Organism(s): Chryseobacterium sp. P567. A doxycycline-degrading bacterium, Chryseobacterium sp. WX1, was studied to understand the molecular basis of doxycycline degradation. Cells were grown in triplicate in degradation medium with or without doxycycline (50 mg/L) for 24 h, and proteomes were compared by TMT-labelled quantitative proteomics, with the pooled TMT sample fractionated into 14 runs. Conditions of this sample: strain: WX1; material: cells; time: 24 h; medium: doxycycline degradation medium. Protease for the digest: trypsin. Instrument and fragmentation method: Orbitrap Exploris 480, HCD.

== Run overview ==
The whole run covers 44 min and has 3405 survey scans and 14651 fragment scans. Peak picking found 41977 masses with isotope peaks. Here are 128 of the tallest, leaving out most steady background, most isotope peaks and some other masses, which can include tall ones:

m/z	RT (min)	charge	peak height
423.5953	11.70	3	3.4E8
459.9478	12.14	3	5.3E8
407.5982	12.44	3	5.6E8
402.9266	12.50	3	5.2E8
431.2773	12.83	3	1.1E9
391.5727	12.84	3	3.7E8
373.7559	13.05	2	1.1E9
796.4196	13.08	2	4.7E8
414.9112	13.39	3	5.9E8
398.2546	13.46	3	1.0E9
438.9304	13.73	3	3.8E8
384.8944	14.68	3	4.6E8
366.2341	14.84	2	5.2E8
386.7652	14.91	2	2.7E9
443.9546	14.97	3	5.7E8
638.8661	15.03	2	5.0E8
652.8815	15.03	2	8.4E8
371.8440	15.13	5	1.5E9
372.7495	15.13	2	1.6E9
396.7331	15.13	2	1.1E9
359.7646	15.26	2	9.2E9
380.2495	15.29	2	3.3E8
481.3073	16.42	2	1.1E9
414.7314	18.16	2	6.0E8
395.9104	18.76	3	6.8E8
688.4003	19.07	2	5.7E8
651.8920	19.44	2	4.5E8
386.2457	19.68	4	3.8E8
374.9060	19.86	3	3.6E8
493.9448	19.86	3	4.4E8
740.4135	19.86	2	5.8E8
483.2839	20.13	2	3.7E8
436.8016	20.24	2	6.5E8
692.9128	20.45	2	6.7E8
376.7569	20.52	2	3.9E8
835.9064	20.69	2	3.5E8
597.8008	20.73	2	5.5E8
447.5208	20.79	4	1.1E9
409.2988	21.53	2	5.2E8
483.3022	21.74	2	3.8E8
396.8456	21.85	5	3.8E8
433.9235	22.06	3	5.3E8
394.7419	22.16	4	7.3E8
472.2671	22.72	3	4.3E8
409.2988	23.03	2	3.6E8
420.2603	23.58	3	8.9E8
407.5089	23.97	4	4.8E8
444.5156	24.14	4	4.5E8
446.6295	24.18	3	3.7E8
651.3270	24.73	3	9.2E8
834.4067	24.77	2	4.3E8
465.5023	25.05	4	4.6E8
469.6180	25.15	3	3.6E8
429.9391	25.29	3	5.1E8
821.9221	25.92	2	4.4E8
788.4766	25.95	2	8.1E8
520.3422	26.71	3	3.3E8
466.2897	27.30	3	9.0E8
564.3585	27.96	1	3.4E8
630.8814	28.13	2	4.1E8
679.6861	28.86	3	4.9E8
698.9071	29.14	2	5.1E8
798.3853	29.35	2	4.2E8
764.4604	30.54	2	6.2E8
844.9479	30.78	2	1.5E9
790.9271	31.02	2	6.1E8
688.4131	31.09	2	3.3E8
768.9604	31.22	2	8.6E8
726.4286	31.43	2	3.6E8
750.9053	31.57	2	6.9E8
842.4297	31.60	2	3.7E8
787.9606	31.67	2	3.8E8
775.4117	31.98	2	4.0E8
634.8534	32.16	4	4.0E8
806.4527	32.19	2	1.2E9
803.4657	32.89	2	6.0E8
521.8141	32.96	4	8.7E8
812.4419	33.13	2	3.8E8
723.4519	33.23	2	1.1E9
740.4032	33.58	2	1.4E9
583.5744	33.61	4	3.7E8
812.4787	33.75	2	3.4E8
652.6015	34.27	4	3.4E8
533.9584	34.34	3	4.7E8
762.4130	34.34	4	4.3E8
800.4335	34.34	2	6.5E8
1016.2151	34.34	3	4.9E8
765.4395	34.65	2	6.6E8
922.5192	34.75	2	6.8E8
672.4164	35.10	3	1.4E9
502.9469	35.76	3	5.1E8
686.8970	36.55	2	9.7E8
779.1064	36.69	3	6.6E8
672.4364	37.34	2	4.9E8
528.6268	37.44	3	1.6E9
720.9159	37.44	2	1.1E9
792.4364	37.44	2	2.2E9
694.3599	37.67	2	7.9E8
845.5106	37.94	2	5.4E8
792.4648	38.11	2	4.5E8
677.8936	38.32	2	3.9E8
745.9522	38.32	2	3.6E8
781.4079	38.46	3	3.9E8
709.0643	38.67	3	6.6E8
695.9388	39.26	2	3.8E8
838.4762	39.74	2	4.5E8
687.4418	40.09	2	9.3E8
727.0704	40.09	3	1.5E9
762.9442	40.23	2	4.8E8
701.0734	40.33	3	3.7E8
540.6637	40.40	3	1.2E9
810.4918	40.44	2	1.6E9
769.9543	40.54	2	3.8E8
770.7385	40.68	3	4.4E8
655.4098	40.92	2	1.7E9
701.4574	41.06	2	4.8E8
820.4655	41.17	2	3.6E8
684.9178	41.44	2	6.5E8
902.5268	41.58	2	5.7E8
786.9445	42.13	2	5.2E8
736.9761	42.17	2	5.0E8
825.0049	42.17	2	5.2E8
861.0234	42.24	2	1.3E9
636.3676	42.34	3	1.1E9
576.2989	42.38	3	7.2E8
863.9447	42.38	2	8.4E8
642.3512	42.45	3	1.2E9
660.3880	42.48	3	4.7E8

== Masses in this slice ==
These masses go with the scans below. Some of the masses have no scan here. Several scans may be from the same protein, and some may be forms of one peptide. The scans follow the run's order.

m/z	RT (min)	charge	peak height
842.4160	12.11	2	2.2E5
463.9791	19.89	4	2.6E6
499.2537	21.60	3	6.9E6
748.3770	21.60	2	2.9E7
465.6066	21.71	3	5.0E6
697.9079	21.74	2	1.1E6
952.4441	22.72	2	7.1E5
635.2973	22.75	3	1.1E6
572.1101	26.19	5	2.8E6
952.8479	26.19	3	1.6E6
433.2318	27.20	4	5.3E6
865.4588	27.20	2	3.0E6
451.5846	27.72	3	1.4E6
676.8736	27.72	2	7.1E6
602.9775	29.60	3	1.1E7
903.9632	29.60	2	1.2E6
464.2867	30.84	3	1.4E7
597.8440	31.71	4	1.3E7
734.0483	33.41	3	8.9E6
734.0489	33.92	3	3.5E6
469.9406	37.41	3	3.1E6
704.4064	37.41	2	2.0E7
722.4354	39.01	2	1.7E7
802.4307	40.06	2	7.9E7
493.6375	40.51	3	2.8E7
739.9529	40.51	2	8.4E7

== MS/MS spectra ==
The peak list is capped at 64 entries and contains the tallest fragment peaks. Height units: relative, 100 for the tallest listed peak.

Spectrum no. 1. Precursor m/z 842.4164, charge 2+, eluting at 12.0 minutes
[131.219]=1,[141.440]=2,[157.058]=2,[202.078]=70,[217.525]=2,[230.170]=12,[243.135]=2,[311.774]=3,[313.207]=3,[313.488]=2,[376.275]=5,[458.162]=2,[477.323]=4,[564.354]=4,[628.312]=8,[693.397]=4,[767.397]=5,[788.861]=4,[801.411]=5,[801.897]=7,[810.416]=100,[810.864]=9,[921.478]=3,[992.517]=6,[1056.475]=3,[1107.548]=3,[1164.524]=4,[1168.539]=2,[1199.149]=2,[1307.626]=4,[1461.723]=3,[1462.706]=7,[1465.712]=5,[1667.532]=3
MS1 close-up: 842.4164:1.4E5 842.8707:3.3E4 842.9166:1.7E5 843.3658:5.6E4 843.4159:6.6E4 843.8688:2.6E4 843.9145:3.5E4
Marked peaks: {"376.28": "y1", "477.32": "y2", "564.35": "y3", "693.40": "y4", "921.48": "y6", "992.52": "y7", "1107.55": "y8", "1307.63": "y10", "628.31": "b4-CH4SO", "1056.48": "b8-CH4SO", "810.42": "precursor-CH4SO(2+)", "230.17": "whole tag"}
Putative peptide: (tmt)-M(ox)AEDANNESTK(tmt) 90%
Source protein: M20/M25/M40 family metallo-hydrolase (EU348_16010, A0A411DQG1, Chryseobacterium indologenes)

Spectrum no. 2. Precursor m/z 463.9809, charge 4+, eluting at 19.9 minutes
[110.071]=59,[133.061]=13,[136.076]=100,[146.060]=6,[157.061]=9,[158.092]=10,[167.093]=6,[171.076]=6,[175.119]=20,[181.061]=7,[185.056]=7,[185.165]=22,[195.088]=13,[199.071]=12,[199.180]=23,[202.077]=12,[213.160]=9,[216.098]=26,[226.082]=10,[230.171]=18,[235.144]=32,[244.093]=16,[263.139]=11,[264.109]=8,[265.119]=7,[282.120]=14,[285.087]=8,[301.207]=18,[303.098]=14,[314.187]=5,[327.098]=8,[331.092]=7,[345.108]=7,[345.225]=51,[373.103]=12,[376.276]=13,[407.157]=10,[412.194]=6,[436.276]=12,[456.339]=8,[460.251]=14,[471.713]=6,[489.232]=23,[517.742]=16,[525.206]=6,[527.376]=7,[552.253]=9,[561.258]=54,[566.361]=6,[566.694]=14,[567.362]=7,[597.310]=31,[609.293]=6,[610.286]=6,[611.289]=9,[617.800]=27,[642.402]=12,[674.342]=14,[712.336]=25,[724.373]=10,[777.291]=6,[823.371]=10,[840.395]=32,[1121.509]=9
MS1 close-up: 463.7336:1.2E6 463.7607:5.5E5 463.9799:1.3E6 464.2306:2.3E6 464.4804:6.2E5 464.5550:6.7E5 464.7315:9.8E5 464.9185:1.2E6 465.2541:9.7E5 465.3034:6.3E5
Marked peaks: {"175.12": "y1", "345.23": "y3", "460.25": "y4", "597.31": "y5", "712.34": "y6", "840.40": "y7", "489.23": "y8(2+)", "517.74": "y9(2+)", "1121.51": "y10", "561.26": "y10(2+)", "617.80": "y11(2+)", "674.34": "y12(2+)", "244.09": "b2", "407.16": "b3", "158.09": "y1-NH3", "823.37": "y7-NH3", "552.25": "y10-H2O(2+)", "609.29": "y11-NH3(2+)", "226.08": "b2-H2O", "216.10": "a2", "167.09": "int. GH-CO", "185.17": "int. VL-CO", "195.09": "int. GH", "213.16": "int. VL", "235.14": "int. YV-CO", "263.14": "int. YV", "264.11": "int. SGH-H2O", "282.12": "int. SGH", "110.07": "Imm-H", "136.08": "Imm-Y"}
Putative peptide: NEYVLLSGHQDHDGIR 99%
Source protein: M20/M25/M40 family metallo-hydrolase (EU348_16010, A0A411DQG1, Chryseobacterium indologenes)

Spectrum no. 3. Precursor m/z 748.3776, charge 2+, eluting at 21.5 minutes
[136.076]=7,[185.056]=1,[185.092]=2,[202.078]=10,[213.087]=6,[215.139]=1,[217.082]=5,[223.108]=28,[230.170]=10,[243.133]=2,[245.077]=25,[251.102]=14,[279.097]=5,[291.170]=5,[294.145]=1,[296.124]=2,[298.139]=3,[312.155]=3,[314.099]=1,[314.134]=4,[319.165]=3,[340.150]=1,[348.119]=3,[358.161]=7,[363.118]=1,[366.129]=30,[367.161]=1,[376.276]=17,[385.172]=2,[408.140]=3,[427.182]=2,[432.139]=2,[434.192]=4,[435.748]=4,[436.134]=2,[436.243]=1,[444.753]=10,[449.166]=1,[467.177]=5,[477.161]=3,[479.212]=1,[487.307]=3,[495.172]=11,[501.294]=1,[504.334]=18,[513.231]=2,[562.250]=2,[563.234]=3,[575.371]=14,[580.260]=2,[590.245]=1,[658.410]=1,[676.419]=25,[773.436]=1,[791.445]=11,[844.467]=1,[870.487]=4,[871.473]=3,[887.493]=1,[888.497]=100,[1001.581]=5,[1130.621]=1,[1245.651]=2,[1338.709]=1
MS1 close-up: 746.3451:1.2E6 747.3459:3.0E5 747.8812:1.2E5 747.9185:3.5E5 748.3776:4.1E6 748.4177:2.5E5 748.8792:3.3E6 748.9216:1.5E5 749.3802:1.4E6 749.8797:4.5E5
Marked peaks: {"376.28": "y1", "504.33": "y2", "575.37": "y3", "676.42": "y4", "791.45": "y5", "888.50": "y6", "444.75": "y6(2+)", "1001.58": "y7", "501.29": "y7(2+)", "1130.62": "y8", "1245.65": "y9", "251.10": "b2", "366.13": "b3", "495.17": "b4", "487.31": "y2-NH3", "658.41": "y4-H2O", "773.44": "y5-H2O", "870.49": "y6-H2O", "871.47": "y6-NH3", "435.75": "y6-H2O(2+)", "436.24": "y6-NH3(2+)", "348.12": "b3-H2O", "477.16": "b4-H2O", "590.25": "b5-H2O", "223.11": "a2", "467.18": "a4", "185.09": "int. PD-CO", "213.09": "int. PD", "215.14": "int. EL-CO", "217.08": "int. DT", "243.13": "int. EL", "245.08": "int. DE", "279.10": "int. YD", "296.12": "int. PDT-H2O", "314.13": "int. PDT", "340.15": "int. DEL-H2O", "358.16": "int. DEL", "385.17": "int. PDTA", "408.14": "int. YDE", "513.23": "int. PDTAQ", "136.08": "Imm-Y", "230.17": "whole tag"}
Putative peptide: SYDELPDTAQK(tmt) 99%
Source protein: Adenylosuccinate synthetase (purA, A0A411DQU9, Chryseobacterium indologenes)

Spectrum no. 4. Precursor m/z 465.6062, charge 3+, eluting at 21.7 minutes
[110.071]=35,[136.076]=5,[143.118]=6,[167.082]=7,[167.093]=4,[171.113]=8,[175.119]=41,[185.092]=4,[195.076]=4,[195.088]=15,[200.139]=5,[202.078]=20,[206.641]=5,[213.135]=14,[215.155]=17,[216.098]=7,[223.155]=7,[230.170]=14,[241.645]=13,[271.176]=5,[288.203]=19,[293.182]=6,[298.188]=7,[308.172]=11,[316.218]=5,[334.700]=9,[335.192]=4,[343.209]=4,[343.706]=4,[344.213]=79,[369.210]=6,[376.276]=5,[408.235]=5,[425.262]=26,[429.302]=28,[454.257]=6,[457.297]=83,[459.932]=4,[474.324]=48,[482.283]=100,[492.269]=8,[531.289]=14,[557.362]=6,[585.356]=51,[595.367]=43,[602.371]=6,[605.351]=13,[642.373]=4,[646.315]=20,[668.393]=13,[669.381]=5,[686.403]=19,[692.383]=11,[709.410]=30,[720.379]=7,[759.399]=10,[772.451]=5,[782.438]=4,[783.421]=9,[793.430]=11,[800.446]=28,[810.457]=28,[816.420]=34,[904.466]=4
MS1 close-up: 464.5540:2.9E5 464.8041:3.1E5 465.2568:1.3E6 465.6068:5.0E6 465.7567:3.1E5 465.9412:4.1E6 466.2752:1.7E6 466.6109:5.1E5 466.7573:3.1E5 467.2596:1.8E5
Marked peaks: {"175.12": "y1", "288.20": "y2", "425.26": "y3", "213.14": "y3(2+)", "482.28": "y4", "241.65": "y4(2+)", "595.37": "y5", "298.19": "y5(2+)", "709.41": "y6", "810.46": "y7", "344.21": "b1", "457.30": "b2", "585.36": "b3", "686.40": "b4", "800.45": "b5", "271.18": "y2-NH3", "408.24": "y3-NH3", "692.38": "y6-NH3", "793.43": "y7-NH3", "668.39": "b4-H2O", "669.38": "b4-NH3", "782.44": "b5-H2O", "783.42": "b5-NH3", "316.22": "a1", "429.30": "a2", "557.36": "a3", "772.45": "a5", "459.93": "precursor-NH3(3+)", "143.12": "int. LG-CO", "167.09": "int. GH-CO", "171.11": "int. LG", "195.09": "int. GH", "216.10": "int. TN", "308.17": "int. LGH", "110.07": "Imm-H", "230.17": "whole tag"}
Putative peptide: (tmt)-NIQTNLGHIR 99%
Source protein: TonB-dependent receptor (EU348_08880, A0A411DLW0, Chryseobacterium indologenes)

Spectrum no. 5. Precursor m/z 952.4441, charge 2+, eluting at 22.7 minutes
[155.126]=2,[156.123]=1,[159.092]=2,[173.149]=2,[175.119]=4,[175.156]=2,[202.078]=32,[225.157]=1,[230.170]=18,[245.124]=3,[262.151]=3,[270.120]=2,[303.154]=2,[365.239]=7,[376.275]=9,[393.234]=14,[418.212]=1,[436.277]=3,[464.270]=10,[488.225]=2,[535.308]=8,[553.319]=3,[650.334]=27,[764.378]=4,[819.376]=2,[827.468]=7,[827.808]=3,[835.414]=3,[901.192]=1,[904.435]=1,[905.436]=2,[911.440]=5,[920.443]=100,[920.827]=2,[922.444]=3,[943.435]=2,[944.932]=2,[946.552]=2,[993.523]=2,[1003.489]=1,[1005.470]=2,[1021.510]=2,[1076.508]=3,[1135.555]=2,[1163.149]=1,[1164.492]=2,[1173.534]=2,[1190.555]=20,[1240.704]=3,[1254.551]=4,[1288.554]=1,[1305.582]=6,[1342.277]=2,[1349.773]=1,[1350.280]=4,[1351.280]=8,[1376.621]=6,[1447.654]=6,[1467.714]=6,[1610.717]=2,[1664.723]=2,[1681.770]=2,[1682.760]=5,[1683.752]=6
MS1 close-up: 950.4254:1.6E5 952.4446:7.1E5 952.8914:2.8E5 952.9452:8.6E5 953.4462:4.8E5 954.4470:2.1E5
Marked peaks: {"175.12": "y1", "262.15": "y2", "1254.55": "y11", "393.23": "b1", "464.27": "b2", "535.31": "b3", "650.33": "b4", "764.38": "b5", "835.41": "b6", "922.44": "b7", "1021.51": "b8", "1135.56": "b9", "245.12": "y2-NH3", "819.38": "y7-CH4SO", "1005.47": "y9-CH4SO", "1076.51": "y10-CH4SO", "1190.56": "y11-CH4SO", "1305.58": "y12-CH4SO", "1376.62": "y13-CH4SO", "1447.65": "y14-CH4SO", "904.44": "b7-H2O", "365.24": "a1", "436.28": "a2", "993.52": "a8", "920.44": "precursor-CH4SO(2+)", "943.44": "precursor-H2O(2+)", "159.09": "Imm-W", "230.17": "whole tag"}
Putative peptide: (tmt)-YAAN(deam)NASVNSSWM(ox)SR 95%; (tmt)-YAAN(deam)NASVNSSW(ox)MSR 5%
Same sequence; the site is what is uncertain.
Source protein: Succinate dehydrogenase cytochrome b subunit (EU348_02080, A0A411DI09, Chryseobacterium indologenes)

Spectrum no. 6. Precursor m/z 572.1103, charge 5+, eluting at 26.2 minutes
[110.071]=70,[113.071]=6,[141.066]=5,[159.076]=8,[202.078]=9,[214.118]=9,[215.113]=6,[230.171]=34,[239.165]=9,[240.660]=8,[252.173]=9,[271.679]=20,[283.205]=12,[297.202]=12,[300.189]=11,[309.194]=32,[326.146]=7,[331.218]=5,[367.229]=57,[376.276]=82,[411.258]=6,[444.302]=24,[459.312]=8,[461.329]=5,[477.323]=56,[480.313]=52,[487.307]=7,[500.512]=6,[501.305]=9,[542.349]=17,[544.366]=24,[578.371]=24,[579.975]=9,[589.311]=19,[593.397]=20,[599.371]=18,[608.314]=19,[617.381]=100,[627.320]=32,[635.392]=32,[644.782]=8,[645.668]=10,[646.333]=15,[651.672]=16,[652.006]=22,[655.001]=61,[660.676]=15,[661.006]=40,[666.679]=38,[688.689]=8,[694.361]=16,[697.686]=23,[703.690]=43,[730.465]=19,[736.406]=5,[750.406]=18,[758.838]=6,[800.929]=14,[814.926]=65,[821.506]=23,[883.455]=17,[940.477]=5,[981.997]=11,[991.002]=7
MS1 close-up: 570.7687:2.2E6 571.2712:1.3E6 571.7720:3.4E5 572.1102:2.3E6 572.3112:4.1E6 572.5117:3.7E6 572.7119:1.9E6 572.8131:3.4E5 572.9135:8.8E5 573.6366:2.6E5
Marked peaks: {"376.28": "y1", "477.32": "y2", "239.17": "y2(2+)", "578.37": "y3", "635.39": "y4", "645.67": "y15(3+)", "367.23": "b1", "480.31": "b2", "240.66": "b2(2+)", "593.40": "b3", "297.20": "b3(2+)", "821.51": "b5", "411.26": "b5(2+)", "750.41": "b10(2+)", "814.93": "b11(2+)", "883.46": "b12(2+)", "589.31": "b12(3+)", "608.31": "b13(3+)", "940.48": "b14(2+)", "627.32": "b14(3+)", "991.00": "b15(2+)", "661.01": "b15(3+)", "703.69": "b16(3+)", "459.31": "y2-H2O", "617.38": "y4-H2O", "309.19": "y4-H2O(2+)", "730.47": "y5-H2O", "982.00": "b15-H2O(2+)", "141.07": "int. GT-H2O", "159.08": "int. GT", "110.07": "Imm-H", "230.17": "whole tag"}
Putative peptide: (tmt)-HILLDTYREEEHGGTQIGTTK(tmt) 99%
Source protein: Adenylosuccinate synthetase (purA, A0A411DQU9, Chryseobacterium indologenes)

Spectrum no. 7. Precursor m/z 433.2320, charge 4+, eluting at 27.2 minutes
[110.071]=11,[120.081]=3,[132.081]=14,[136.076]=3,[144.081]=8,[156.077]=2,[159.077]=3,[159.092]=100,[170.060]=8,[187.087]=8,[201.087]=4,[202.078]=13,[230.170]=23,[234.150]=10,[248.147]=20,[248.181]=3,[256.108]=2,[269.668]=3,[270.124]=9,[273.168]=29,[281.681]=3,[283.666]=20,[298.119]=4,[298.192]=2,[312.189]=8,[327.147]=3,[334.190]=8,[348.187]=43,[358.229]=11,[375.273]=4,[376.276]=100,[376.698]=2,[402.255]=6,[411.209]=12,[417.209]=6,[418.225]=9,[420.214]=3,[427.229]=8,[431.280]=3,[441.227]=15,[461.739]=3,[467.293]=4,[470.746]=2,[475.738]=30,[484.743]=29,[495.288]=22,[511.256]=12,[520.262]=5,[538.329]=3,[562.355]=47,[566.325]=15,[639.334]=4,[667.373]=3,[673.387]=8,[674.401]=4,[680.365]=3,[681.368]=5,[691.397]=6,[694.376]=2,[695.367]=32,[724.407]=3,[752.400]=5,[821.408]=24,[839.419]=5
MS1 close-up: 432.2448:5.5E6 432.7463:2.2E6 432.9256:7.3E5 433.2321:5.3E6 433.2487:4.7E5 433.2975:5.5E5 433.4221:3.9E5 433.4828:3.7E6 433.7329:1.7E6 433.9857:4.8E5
Marked peaks: {"376.28": "y1", "562.36": "y2", "281.68": "y2(2+)", "691.40": "y3", "358.23": "b1", "495.29": "b2", "248.15": "b2(2+)", "566.33": "b3", "283.67": "b3(2+)", "695.37": "b4", "348.19": "b4(2+)", "441.23": "b5(2+)", "484.74": "b6(2+)", "520.26": "b7(2+)", "273.17": "y2-NH3(2+)", "673.39": "y3-H2O", "475.74": "b6-H2O(2+)", "511.26": "b7-H2O(2+)", "467.29": "a2", "538.33": "a3", "667.37": "a4", "159.08": "int. SA", "201.09": "int. AE", "110.07": "Imm-H", "159.09": "Imm-W", "230.17": "whole tag"}
Putative peptide: (tmt)-QHAEWSAEWK(tmt) 99%
Source protein: tRNA-dihydrouridine synthase (dusB, A0AAD0Z0H3, Chryseobacterium indologenes)

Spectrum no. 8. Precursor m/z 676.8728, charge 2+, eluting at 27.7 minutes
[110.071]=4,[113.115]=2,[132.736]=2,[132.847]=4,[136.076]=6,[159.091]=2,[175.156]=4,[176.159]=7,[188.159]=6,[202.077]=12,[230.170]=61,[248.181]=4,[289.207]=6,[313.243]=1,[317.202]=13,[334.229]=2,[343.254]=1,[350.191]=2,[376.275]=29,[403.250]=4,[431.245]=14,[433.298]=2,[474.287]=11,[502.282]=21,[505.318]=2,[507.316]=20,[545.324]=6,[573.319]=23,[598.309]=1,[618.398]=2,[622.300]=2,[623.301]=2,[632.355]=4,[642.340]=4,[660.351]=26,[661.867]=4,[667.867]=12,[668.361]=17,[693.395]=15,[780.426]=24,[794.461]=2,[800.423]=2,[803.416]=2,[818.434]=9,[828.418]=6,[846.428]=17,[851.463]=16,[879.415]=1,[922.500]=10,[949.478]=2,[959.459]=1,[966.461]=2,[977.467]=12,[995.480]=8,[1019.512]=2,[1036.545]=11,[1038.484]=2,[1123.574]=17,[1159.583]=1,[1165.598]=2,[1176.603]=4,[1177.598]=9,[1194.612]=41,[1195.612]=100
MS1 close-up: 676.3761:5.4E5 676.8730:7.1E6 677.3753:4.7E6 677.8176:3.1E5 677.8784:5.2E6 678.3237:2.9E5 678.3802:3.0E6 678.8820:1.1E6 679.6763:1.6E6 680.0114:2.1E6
Marked peaks: {"376.28": "y1", "507.32": "y2", "693.40": "y3", "780.43": "y4", "851.46": "y5", "922.50": "y6", "1036.55": "y7", "317.20": "b1", "431.25": "b2", "502.28": "b3", "573.32": "b4", "660.35": "b5", "846.43": "b6", "977.47": "b7", "1019.51": "y7-NH3", "642.34": "b5-H2O", "828.42": "b6-H2O", "959.46": "b7-H2O", "289.21": "a1", "403.25": "a2", "474.29": "a3", "545.32": "a4", "632.36": "a5", "818.43": "a6", "949.48": "a7", "667.87": "precursor-H2O(2+)", "668.36": "precursor-NH3(2+)", "159.09": "Imm-W", "230.17": "whole tag"}
Putative peptide: (tmt)-SNAASWMK(tmt) 99%
Source protein: Alpha/beta hydrolase (EU348_06875, A0A411DKM3, Chryseobacterium indologenes)

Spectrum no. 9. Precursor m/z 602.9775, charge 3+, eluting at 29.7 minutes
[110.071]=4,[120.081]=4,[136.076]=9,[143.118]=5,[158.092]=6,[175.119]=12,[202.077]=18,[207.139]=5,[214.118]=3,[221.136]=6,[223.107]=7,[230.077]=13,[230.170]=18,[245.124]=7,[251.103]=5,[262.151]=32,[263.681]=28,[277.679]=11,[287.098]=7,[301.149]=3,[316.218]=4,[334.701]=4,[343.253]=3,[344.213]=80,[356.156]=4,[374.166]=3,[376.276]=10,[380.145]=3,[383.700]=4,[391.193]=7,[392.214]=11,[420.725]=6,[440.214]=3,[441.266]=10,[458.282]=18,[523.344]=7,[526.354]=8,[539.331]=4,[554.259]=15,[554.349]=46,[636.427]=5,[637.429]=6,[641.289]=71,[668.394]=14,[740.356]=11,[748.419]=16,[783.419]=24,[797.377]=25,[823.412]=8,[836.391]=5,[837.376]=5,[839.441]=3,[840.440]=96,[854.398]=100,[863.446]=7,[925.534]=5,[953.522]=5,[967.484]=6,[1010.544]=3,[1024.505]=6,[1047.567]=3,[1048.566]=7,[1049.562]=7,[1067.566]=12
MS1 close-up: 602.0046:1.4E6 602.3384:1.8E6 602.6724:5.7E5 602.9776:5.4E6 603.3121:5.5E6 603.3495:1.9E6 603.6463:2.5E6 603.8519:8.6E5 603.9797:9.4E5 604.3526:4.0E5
Marked peaks: {"175.12": "y1", "262.15": "y2", "391.19": "y3", "554.26": "y4", "641.29": "y5", "740.36": "y6", "797.38": "y7", "854.40": "y8", "967.48": "y9", "1024.51": "y10", "344.21": "b1", "441.27": "b2", "554.35": "b3", "668.39": "b4", "783.42": "b5", "840.44": "b6", "953.52": "b7", "1010.54": "b8", "1067.57": "b9", "158.09": "y1-NH3", "245.12": "y2-NH3", "374.17": "y3-NH3", "836.39": "y8-H2O", "837.38": "y8-NH3", "823.41": "b6-NH3", "1049.56": "b9-H2O", "316.22": "a1", "526.35": "a3", "925.53": "a7", "214.12": "int. GGV", "223.11": "int. SY-CO", "230.08": "int. ND", "251.10": "int. SY", "287.10": "int. NDG", "301.15": "int. GGVS", "380.15": "int. SYE", "440.21": "int. PLND", "136.08": "Imm-Y", "230.17": "whole tag"}
Putative peptide: (tmt)-NPLNDGLGGVSYESR 99%
Source protein: TonB-dependent receptor (EU348_08880, A0A411DLW0, Chryseobacterium indologenes)

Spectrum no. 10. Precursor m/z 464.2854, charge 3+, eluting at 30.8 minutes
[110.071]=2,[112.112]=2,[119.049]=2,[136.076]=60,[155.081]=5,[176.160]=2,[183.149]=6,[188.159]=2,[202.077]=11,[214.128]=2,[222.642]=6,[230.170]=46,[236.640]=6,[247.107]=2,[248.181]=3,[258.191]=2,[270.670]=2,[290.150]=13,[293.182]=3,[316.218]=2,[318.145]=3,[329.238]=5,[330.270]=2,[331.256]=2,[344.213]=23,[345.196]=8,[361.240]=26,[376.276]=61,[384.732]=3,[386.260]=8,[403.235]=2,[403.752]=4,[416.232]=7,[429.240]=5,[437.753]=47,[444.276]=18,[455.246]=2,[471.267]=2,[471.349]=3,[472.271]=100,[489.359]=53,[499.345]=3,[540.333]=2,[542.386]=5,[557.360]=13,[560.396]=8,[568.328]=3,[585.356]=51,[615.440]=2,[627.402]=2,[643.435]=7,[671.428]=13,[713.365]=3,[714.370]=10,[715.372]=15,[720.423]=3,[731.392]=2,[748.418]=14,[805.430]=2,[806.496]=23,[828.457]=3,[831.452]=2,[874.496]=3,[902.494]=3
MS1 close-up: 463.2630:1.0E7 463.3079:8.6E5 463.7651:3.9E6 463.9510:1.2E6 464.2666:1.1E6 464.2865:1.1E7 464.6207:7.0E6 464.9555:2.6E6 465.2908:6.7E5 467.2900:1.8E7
Marked peaks: {"376.28": "y1", "489.36": "y2", "643.44": "y4", "806.50": "y5", "403.75": "y5(2+)", "472.27": "b2", "585.36": "b3", "748.42": "b4", "902.49": "b6", "471.35": "y2-H2O", "455.25": "b2-NH3", "568.33": "b3-NH3", "731.39": "b4-NH3", "444.28": "a2", "557.36": "a3", "720.42": "a4", "874.50": "a6", "155.08": "int. GP", "318.15": "int. YGP", "136.08": "Imm-Y", "230.17": "whole tag"}
Putative peptide: (tmt)-QNLYGPIK(tmt) 65%; (tmt)-QNLGYPIK(tmt) 10%
The order of two neighbouring residues is in doubt.

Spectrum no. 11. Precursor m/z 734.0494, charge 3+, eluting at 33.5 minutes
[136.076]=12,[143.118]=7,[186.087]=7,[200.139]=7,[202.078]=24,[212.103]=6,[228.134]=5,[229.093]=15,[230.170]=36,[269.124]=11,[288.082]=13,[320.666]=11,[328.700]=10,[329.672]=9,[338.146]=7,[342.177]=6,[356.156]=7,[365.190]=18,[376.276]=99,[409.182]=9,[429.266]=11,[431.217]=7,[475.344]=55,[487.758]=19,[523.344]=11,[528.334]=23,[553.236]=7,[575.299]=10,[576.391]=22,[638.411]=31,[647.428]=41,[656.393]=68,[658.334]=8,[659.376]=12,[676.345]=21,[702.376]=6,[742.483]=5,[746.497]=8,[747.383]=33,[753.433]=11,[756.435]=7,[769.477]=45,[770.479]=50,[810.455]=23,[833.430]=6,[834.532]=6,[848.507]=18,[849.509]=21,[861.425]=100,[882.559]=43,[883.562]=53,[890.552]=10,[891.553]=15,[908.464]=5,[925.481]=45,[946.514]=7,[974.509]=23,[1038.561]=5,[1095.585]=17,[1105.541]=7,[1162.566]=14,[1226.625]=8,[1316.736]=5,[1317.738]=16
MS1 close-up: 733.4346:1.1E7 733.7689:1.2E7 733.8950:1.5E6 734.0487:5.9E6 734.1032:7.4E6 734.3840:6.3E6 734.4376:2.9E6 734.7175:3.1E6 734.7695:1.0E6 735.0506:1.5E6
Marked peaks: {"376.28": "y1", "475.34": "y2", "638.41": "y3", "753.43": "y4", "810.46": "y5", "925.48": "y6", "1038.56": "y7", "1095.59": "y8", "1226.63": "y9", "575.30": "b4", "676.35": "b5", "747.38": "b6", "861.43": "b7", "974.51": "b8", "1105.54": "b9", "1162.57": "b10", "658.33": "b5-H2O", "833.43": "a7", "946.51": "a8", "186.09": "int. AN", "200.14": "int. NI-CO", "228.13": "int. NI", "288.08": "int. N(deam)GD", "136.08": "Imm-Y", "230.17": "whole tag"}
Putative peptide: (tmt)-SGNSTANIMGLN(deam)GDYVK(tmt) 99%
Source protein: TonB-dependent receptor (EU348_08880, A0A411DLW0, Chryseobacterium indologenes)

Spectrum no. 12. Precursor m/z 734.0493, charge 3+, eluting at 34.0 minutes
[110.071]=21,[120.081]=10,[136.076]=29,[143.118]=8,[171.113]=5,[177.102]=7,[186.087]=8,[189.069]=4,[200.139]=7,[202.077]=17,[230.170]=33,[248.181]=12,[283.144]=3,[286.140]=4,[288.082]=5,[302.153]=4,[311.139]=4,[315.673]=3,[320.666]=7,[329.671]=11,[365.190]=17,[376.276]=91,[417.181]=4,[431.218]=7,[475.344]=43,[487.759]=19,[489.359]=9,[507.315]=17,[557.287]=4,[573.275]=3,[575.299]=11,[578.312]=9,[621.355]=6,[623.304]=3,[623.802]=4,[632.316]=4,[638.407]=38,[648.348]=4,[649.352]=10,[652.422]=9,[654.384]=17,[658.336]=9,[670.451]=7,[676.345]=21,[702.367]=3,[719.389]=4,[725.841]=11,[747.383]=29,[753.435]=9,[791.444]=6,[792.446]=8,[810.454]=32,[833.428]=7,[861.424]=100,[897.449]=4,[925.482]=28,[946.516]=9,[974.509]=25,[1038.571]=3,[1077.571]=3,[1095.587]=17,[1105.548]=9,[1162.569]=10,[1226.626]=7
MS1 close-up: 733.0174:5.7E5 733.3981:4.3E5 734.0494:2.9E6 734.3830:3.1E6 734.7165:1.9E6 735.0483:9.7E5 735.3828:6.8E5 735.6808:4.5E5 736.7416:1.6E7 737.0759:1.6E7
Same precursor as scan 11. Shared peaks include scan 11's y2, y3, y4, y5, y6, y7, y8 and y9.
Marked peaks: {"376.28": "y1", "475.34": "y2", "638.41": "y3", "753.44": "y4", "810.45": "y5", "925.48": "y6", "1038.57": "y7", "1095.59": "y8", "1226.63": "y9", "575.30": "b4", "676.35": "b5", "747.38": "b6", "861.42": "b7", "974.51": "b8", "1105.55": "b9", "1162.57": "b10", "792.45": "y5-H2O", "1077.57": "y8-H2O", "557.29": "b4-H2O", "658.34": "b5-H2O", "648.35": "a5", "719.39": "a6", "833.43": "a7", "946.52": "a8", "143.12": "int. GL-CO", "171.11": "int. GL", "186.09": "int. AN", "189.07": "int. MG", "286.14": "int. GLN(deam)", "288.08": "int. N(deam)GD", "302.15": "int. IMG", "417.18": "int. MGLN(deam)", "136.08": "Imm-Y", "230.17": "whole tag"}
Putative peptide: (tmt)-SGNSTANIMGLN(deam)GDYVK(tmt) 99%
Source protein: TonB-dependent receptor (EU348_08880, A0A411DLW0, Chryseobacterium indologenes)

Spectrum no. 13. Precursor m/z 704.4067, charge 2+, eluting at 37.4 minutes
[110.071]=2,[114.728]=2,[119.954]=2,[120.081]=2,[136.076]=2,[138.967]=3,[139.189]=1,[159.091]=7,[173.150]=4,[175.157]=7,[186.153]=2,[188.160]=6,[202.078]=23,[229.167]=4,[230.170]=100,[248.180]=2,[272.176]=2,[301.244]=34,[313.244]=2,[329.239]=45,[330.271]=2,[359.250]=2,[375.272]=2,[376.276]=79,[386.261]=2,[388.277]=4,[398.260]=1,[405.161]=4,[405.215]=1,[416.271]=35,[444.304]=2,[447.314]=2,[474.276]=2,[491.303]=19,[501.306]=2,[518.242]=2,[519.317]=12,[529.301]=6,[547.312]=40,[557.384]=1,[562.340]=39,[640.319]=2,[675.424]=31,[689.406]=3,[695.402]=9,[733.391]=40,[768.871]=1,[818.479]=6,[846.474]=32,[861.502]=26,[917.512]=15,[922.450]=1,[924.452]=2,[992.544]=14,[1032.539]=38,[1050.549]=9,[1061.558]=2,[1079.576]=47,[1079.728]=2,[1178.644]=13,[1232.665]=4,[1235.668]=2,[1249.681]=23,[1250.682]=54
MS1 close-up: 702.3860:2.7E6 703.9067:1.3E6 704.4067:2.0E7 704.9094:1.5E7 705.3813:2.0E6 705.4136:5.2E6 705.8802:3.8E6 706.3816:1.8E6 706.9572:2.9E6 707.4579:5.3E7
Marked peaks: {"376.28": "y1", "491.30": "y2", "562.34": "y3", "675.42": "y4", "861.50": "y5", "992.54": "y6", "1079.58": "y7", "329.24": "b1", "416.27": "b2", "547.31": "b3", "733.39": "b4", "846.47": "b5", "917.51": "b6", "1032.54": "b7", "359.25": "y1-NH3", "474.28": "y2-NH3", "1061.56": "y7-H2O", "398.26": "b2-H2O", "529.30": "b3-H2O", "301.24": "a1", "388.28": "a2", "519.32": "a3", "818.48": "a5", "695.40": "precursor-H2O(2+)", "405.16": "int. SMW", "518.24": "int. SMWL", "159.09": "Imm-W", "230.17": "whole tag"}
Putative peptide: (tmt)-VSMWLADK(tmt) 99%
Source protein: M20/M25/M40 family metallo-hydrolase (EU348_16010, A0A411DQG1, Chryseobacterium indologenes)

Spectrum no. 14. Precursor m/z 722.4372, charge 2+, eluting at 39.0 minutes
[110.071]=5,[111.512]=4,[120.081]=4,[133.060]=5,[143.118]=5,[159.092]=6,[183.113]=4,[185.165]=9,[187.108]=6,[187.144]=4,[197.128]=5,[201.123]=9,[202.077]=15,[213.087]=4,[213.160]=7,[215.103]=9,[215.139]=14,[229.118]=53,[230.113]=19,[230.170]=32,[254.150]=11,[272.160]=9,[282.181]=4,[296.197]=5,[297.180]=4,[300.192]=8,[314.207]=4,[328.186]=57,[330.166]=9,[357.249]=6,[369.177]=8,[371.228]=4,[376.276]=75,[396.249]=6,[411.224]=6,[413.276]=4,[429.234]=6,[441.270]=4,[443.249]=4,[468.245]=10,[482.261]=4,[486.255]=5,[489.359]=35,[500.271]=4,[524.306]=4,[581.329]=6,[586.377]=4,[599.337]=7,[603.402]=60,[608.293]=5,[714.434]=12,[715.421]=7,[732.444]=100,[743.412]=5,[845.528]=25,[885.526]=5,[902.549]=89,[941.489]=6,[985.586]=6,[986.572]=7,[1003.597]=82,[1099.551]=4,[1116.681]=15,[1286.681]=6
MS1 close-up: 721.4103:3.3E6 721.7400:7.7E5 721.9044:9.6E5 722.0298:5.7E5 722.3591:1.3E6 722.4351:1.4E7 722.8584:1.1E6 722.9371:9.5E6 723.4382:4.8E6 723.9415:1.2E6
Marked peaks: {"376.28": "y1", "489.36": "y2", "603.40": "y3", "732.44": "y4", "845.53": "y5", "902.55": "y6", "1003.60": "y7", "1116.68": "y8", "229.12": "b2", "328.19": "b3", "441.27": "b4", "599.34": "b6", "586.38": "y3-NH3", "714.43": "y4-H2O", "715.42": "y4-NH3", "885.53": "y6-NH3", "985.59": "y7-H2O", "986.57": "y7-NH3", "524.31": "b5-H2O", "581.33": "b6-H2O", "201.12": "a2", "300.19": "a3", "413.28": "a4", "185.17": "int. VL-CO", "187.11": "int. DV-CO", "187.14": "int. LT-CO", "197.13": "int. LT-H2O", "213.16": "int. VL", "215.10": "int. DV", "215.14": "int. LT", "254.15": "int. LTG-H2O", "272.16": "int. LTG", "296.20": "int. VLT-H2O", "314.21": "int. VLT", "371.23": "int. VLTG", "429.23": "int. DVLT", "230.17": "whole tag"}
Putative peptide: LDVLTGIENLK(tmt) 99%
Source protein: Adenylosuccinate synthetase (purA, A0A411DQU9, Chryseobacterium indologenes)

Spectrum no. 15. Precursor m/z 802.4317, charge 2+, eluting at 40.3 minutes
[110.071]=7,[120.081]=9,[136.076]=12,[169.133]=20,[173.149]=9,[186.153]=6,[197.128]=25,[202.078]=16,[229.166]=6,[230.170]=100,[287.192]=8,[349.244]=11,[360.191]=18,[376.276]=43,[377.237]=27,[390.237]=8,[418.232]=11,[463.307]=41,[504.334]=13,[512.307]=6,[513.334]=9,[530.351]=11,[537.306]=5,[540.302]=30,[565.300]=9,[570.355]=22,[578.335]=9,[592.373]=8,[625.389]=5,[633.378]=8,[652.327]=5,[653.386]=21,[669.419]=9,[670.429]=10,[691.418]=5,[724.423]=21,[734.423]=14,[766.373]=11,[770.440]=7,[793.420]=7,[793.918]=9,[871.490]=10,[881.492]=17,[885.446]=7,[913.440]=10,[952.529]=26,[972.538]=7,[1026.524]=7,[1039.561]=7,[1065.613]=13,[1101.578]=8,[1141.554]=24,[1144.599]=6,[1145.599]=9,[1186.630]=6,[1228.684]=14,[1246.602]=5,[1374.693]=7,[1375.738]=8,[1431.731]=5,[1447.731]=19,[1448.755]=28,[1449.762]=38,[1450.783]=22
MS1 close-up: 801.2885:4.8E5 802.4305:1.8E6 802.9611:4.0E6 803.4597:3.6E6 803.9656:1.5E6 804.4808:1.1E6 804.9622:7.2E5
Marked peaks: {"376.28": "y1", "463.31": "y2", "578.34": "y3", "691.42": "y4", "952.53": "y6", "1039.56": "y7", "1186.63": "y8", "287.19": "b1", "418.23": "b2", "565.30": "b3", "652.33": "b4", "766.37": "b5", "913.44": "b6", "1026.52": "b7", "1141.55": "b8", "390.24": "a2", "537.31": "a3", "885.45": "a6", "793.42": "precursor-H2O(2+)", "793.92": "precursor-NH3(2+)", "120.08": "Imm-F", "230.17": "whole tag"}
Putative peptide: (tmt)-GMFSNFLDSK(tmt) 99%
Source protein: TonB-dependent receptor (EU348_08880, A0A411DLW0, Chryseobacterium indologenes)

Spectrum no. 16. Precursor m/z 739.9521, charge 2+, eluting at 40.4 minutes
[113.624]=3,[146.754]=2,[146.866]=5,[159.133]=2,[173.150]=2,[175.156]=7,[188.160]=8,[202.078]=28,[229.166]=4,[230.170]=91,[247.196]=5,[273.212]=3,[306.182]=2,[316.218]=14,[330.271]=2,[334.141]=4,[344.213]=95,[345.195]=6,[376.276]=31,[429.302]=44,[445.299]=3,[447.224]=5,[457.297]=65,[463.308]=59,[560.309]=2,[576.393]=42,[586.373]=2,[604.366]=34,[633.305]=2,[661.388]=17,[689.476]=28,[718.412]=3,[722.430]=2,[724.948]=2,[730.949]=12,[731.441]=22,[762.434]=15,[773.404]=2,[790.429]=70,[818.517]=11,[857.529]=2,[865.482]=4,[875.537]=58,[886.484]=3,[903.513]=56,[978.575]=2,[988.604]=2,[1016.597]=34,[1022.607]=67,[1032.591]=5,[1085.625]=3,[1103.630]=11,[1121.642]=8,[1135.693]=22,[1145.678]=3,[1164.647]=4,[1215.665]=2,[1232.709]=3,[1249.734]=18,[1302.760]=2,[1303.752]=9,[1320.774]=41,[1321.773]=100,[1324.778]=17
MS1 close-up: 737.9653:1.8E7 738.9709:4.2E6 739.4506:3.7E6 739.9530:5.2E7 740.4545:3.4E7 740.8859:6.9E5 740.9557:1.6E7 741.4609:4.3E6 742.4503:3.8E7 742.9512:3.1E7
Marked peaks: {"376.28": "y1", "463.31": "y2", "576.39": "y3", "689.48": "y4", "818.52": "y5", "875.54": "y6", "1022.61": "y7", "1135.69": "y8", "344.21": "b1", "457.30": "b2", "604.37": "b3", "661.39": "b4", "790.43": "b5", "903.51": "b6", "1016.60": "b7", "1103.63": "b8", "445.30": "y2-H2O", "857.53": "y6-H2O", "773.40": "b5-NH3", "886.48": "b6-NH3", "1085.63": "b8-H2O", "316.22": "a1", "429.30": "a2", "762.43": "a5", "988.60": "a7", "730.95": "precursor-H2O(2+)", "731.44": "precursor-NH3(2+)", "334.14": "int. FGE", "447.22": "int. IFGE", "230.17": "whole tag"}
Putative peptide: (tmt)-NIFGEIISK(tmt) 99%
Source protein: Uncharacterized protein (AOB46_05075, A0A0N0IXH2, Chryseobacterium indologenes)

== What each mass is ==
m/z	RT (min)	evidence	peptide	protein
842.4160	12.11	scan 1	(tmt)-M(ox)AEDANNESTK(tmt)	M20/M25/M40 family metallo-hydrolase (A0A411DQG1)
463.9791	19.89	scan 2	NEYVLLSGHQDHDGIR	M20/M25/M40 family metallo-hydrolase (A0A411DQG1)
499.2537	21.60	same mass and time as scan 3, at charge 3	SYDELPDTAQK(tmt)	purA
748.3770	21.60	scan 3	SYDELPDTAQK(tmt)	purA
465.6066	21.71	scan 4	(tmt)-NIQTNLGHIR	TonB-dependent receptor (A0A411DLW0)
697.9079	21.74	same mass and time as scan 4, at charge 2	(tmt)-NIQTNLGHIR	TonB-dependent receptor (A0A411DLW0)
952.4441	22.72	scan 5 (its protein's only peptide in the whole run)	(tmt)-YAAN(deam)NASVNSSWM(ox)SR (site uncertain)	Succinate dehydrogenase cytochrome b subunit (A0A411DI09) (rests on one peptide)
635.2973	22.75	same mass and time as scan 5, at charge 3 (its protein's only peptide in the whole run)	(tmt)-YAAN(deam)NASVNSSWM(ox)SR (site uncertain)	Succinate dehydrogenase cytochrome b subunit (A0A411DI09) (rests on one peptide)
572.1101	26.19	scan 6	(tmt)-HILLDTYREEEHGGTQIGTTK(tmt)	purA
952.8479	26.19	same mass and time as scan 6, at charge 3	(tmt)-HILLDTYREEEHGGTQIGTTK(tmt)	purA
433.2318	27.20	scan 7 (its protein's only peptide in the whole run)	(tmt)-QHAEWSAEWK(tmt)	dusB (rests on one peptide)
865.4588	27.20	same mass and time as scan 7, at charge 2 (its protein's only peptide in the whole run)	(tmt)-QHAEWSAEWK(tmt)	dusB (rests on one peptide)
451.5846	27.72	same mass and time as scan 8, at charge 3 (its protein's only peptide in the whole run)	(tmt)-SNAASWMK(tmt)	Alpha/beta hydrolase (A0A411DKM3) (rests on one peptide)
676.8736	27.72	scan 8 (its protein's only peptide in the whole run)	(tmt)-SNAASWMK(tmt)	Alpha/beta hydrolase (A0A411DKM3) (rests on one peptide)
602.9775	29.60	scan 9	(tmt)-NPLNDGLGGVSYESR	TonB-dependent receptor (A0A411DLW0)
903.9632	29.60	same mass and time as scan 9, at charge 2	(tmt)-NPLNDGLGGVSYESR	TonB-dependent receptor (A0A411DLW0)
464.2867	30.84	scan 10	(tmt)-QNLYGPIK(tmt) (uncertain)	-
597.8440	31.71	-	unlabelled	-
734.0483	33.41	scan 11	(tmt)-SGNSTANIMGLN(deam)GDYVK(tmt)	TonB-dependent receptor (A0A411DLW0)
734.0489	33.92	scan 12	(tmt)-SGNSTANIMGLN(deam)GDYVK(tmt)	TonB-dependent receptor (A0A411DLW0)
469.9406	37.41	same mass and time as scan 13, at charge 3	(tmt)-VSMWLADK(tmt)	M20/M25/M40 family metallo-hydrolase (A0A411DQG1)
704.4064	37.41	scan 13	(tmt)-VSMWLADK(tmt)	M20/M25/M40 family metallo-hydrolase (A0A411DQG1)
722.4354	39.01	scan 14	LDVLTGIENLK(tmt)	purA
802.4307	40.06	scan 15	(tmt)-GMFSNFLDSK(tmt)	TonB-dependent receptor (A0A411DLW0)
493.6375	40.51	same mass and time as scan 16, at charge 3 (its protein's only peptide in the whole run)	(tmt)-NIFGEIISK(tmt)	Uncharacterized protein (A0A0N0IXH2) (rests on one peptide)
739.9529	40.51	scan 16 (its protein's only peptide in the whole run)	(tmt)-NIFGEIISK(tmt)	Uncharacterized protein (A0A0N0IXH2) (rests on one peptide)

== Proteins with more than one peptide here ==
- Scans 1, 2 and 13: 3 peptides of M20/M25/M40 family metallo-hydrolase (EU348_16010, A0A411DQG1, Chryseobacterium indologenes). These scans cover residues 61-68, 273-288 and 390-400 of its 489 residues.
- Scans 3, 6 and 14: 3 peptides of Adenylosuccinate synthetase (purA, A0A411DQU9, Chryseobacterium indologenes). These scans cover residues 109-129, 331-341 and 386-396 of its 428 residues.
- Scans 4, 9, 11, 12 and 15: 4 peptides of TonB-dependent receptor (EU348_08880, A0A411DLW0, Chryseobacterium indologenes). These scans cover residues 85-101, 279-293, 307-316 and 361-370 of its 701 residues.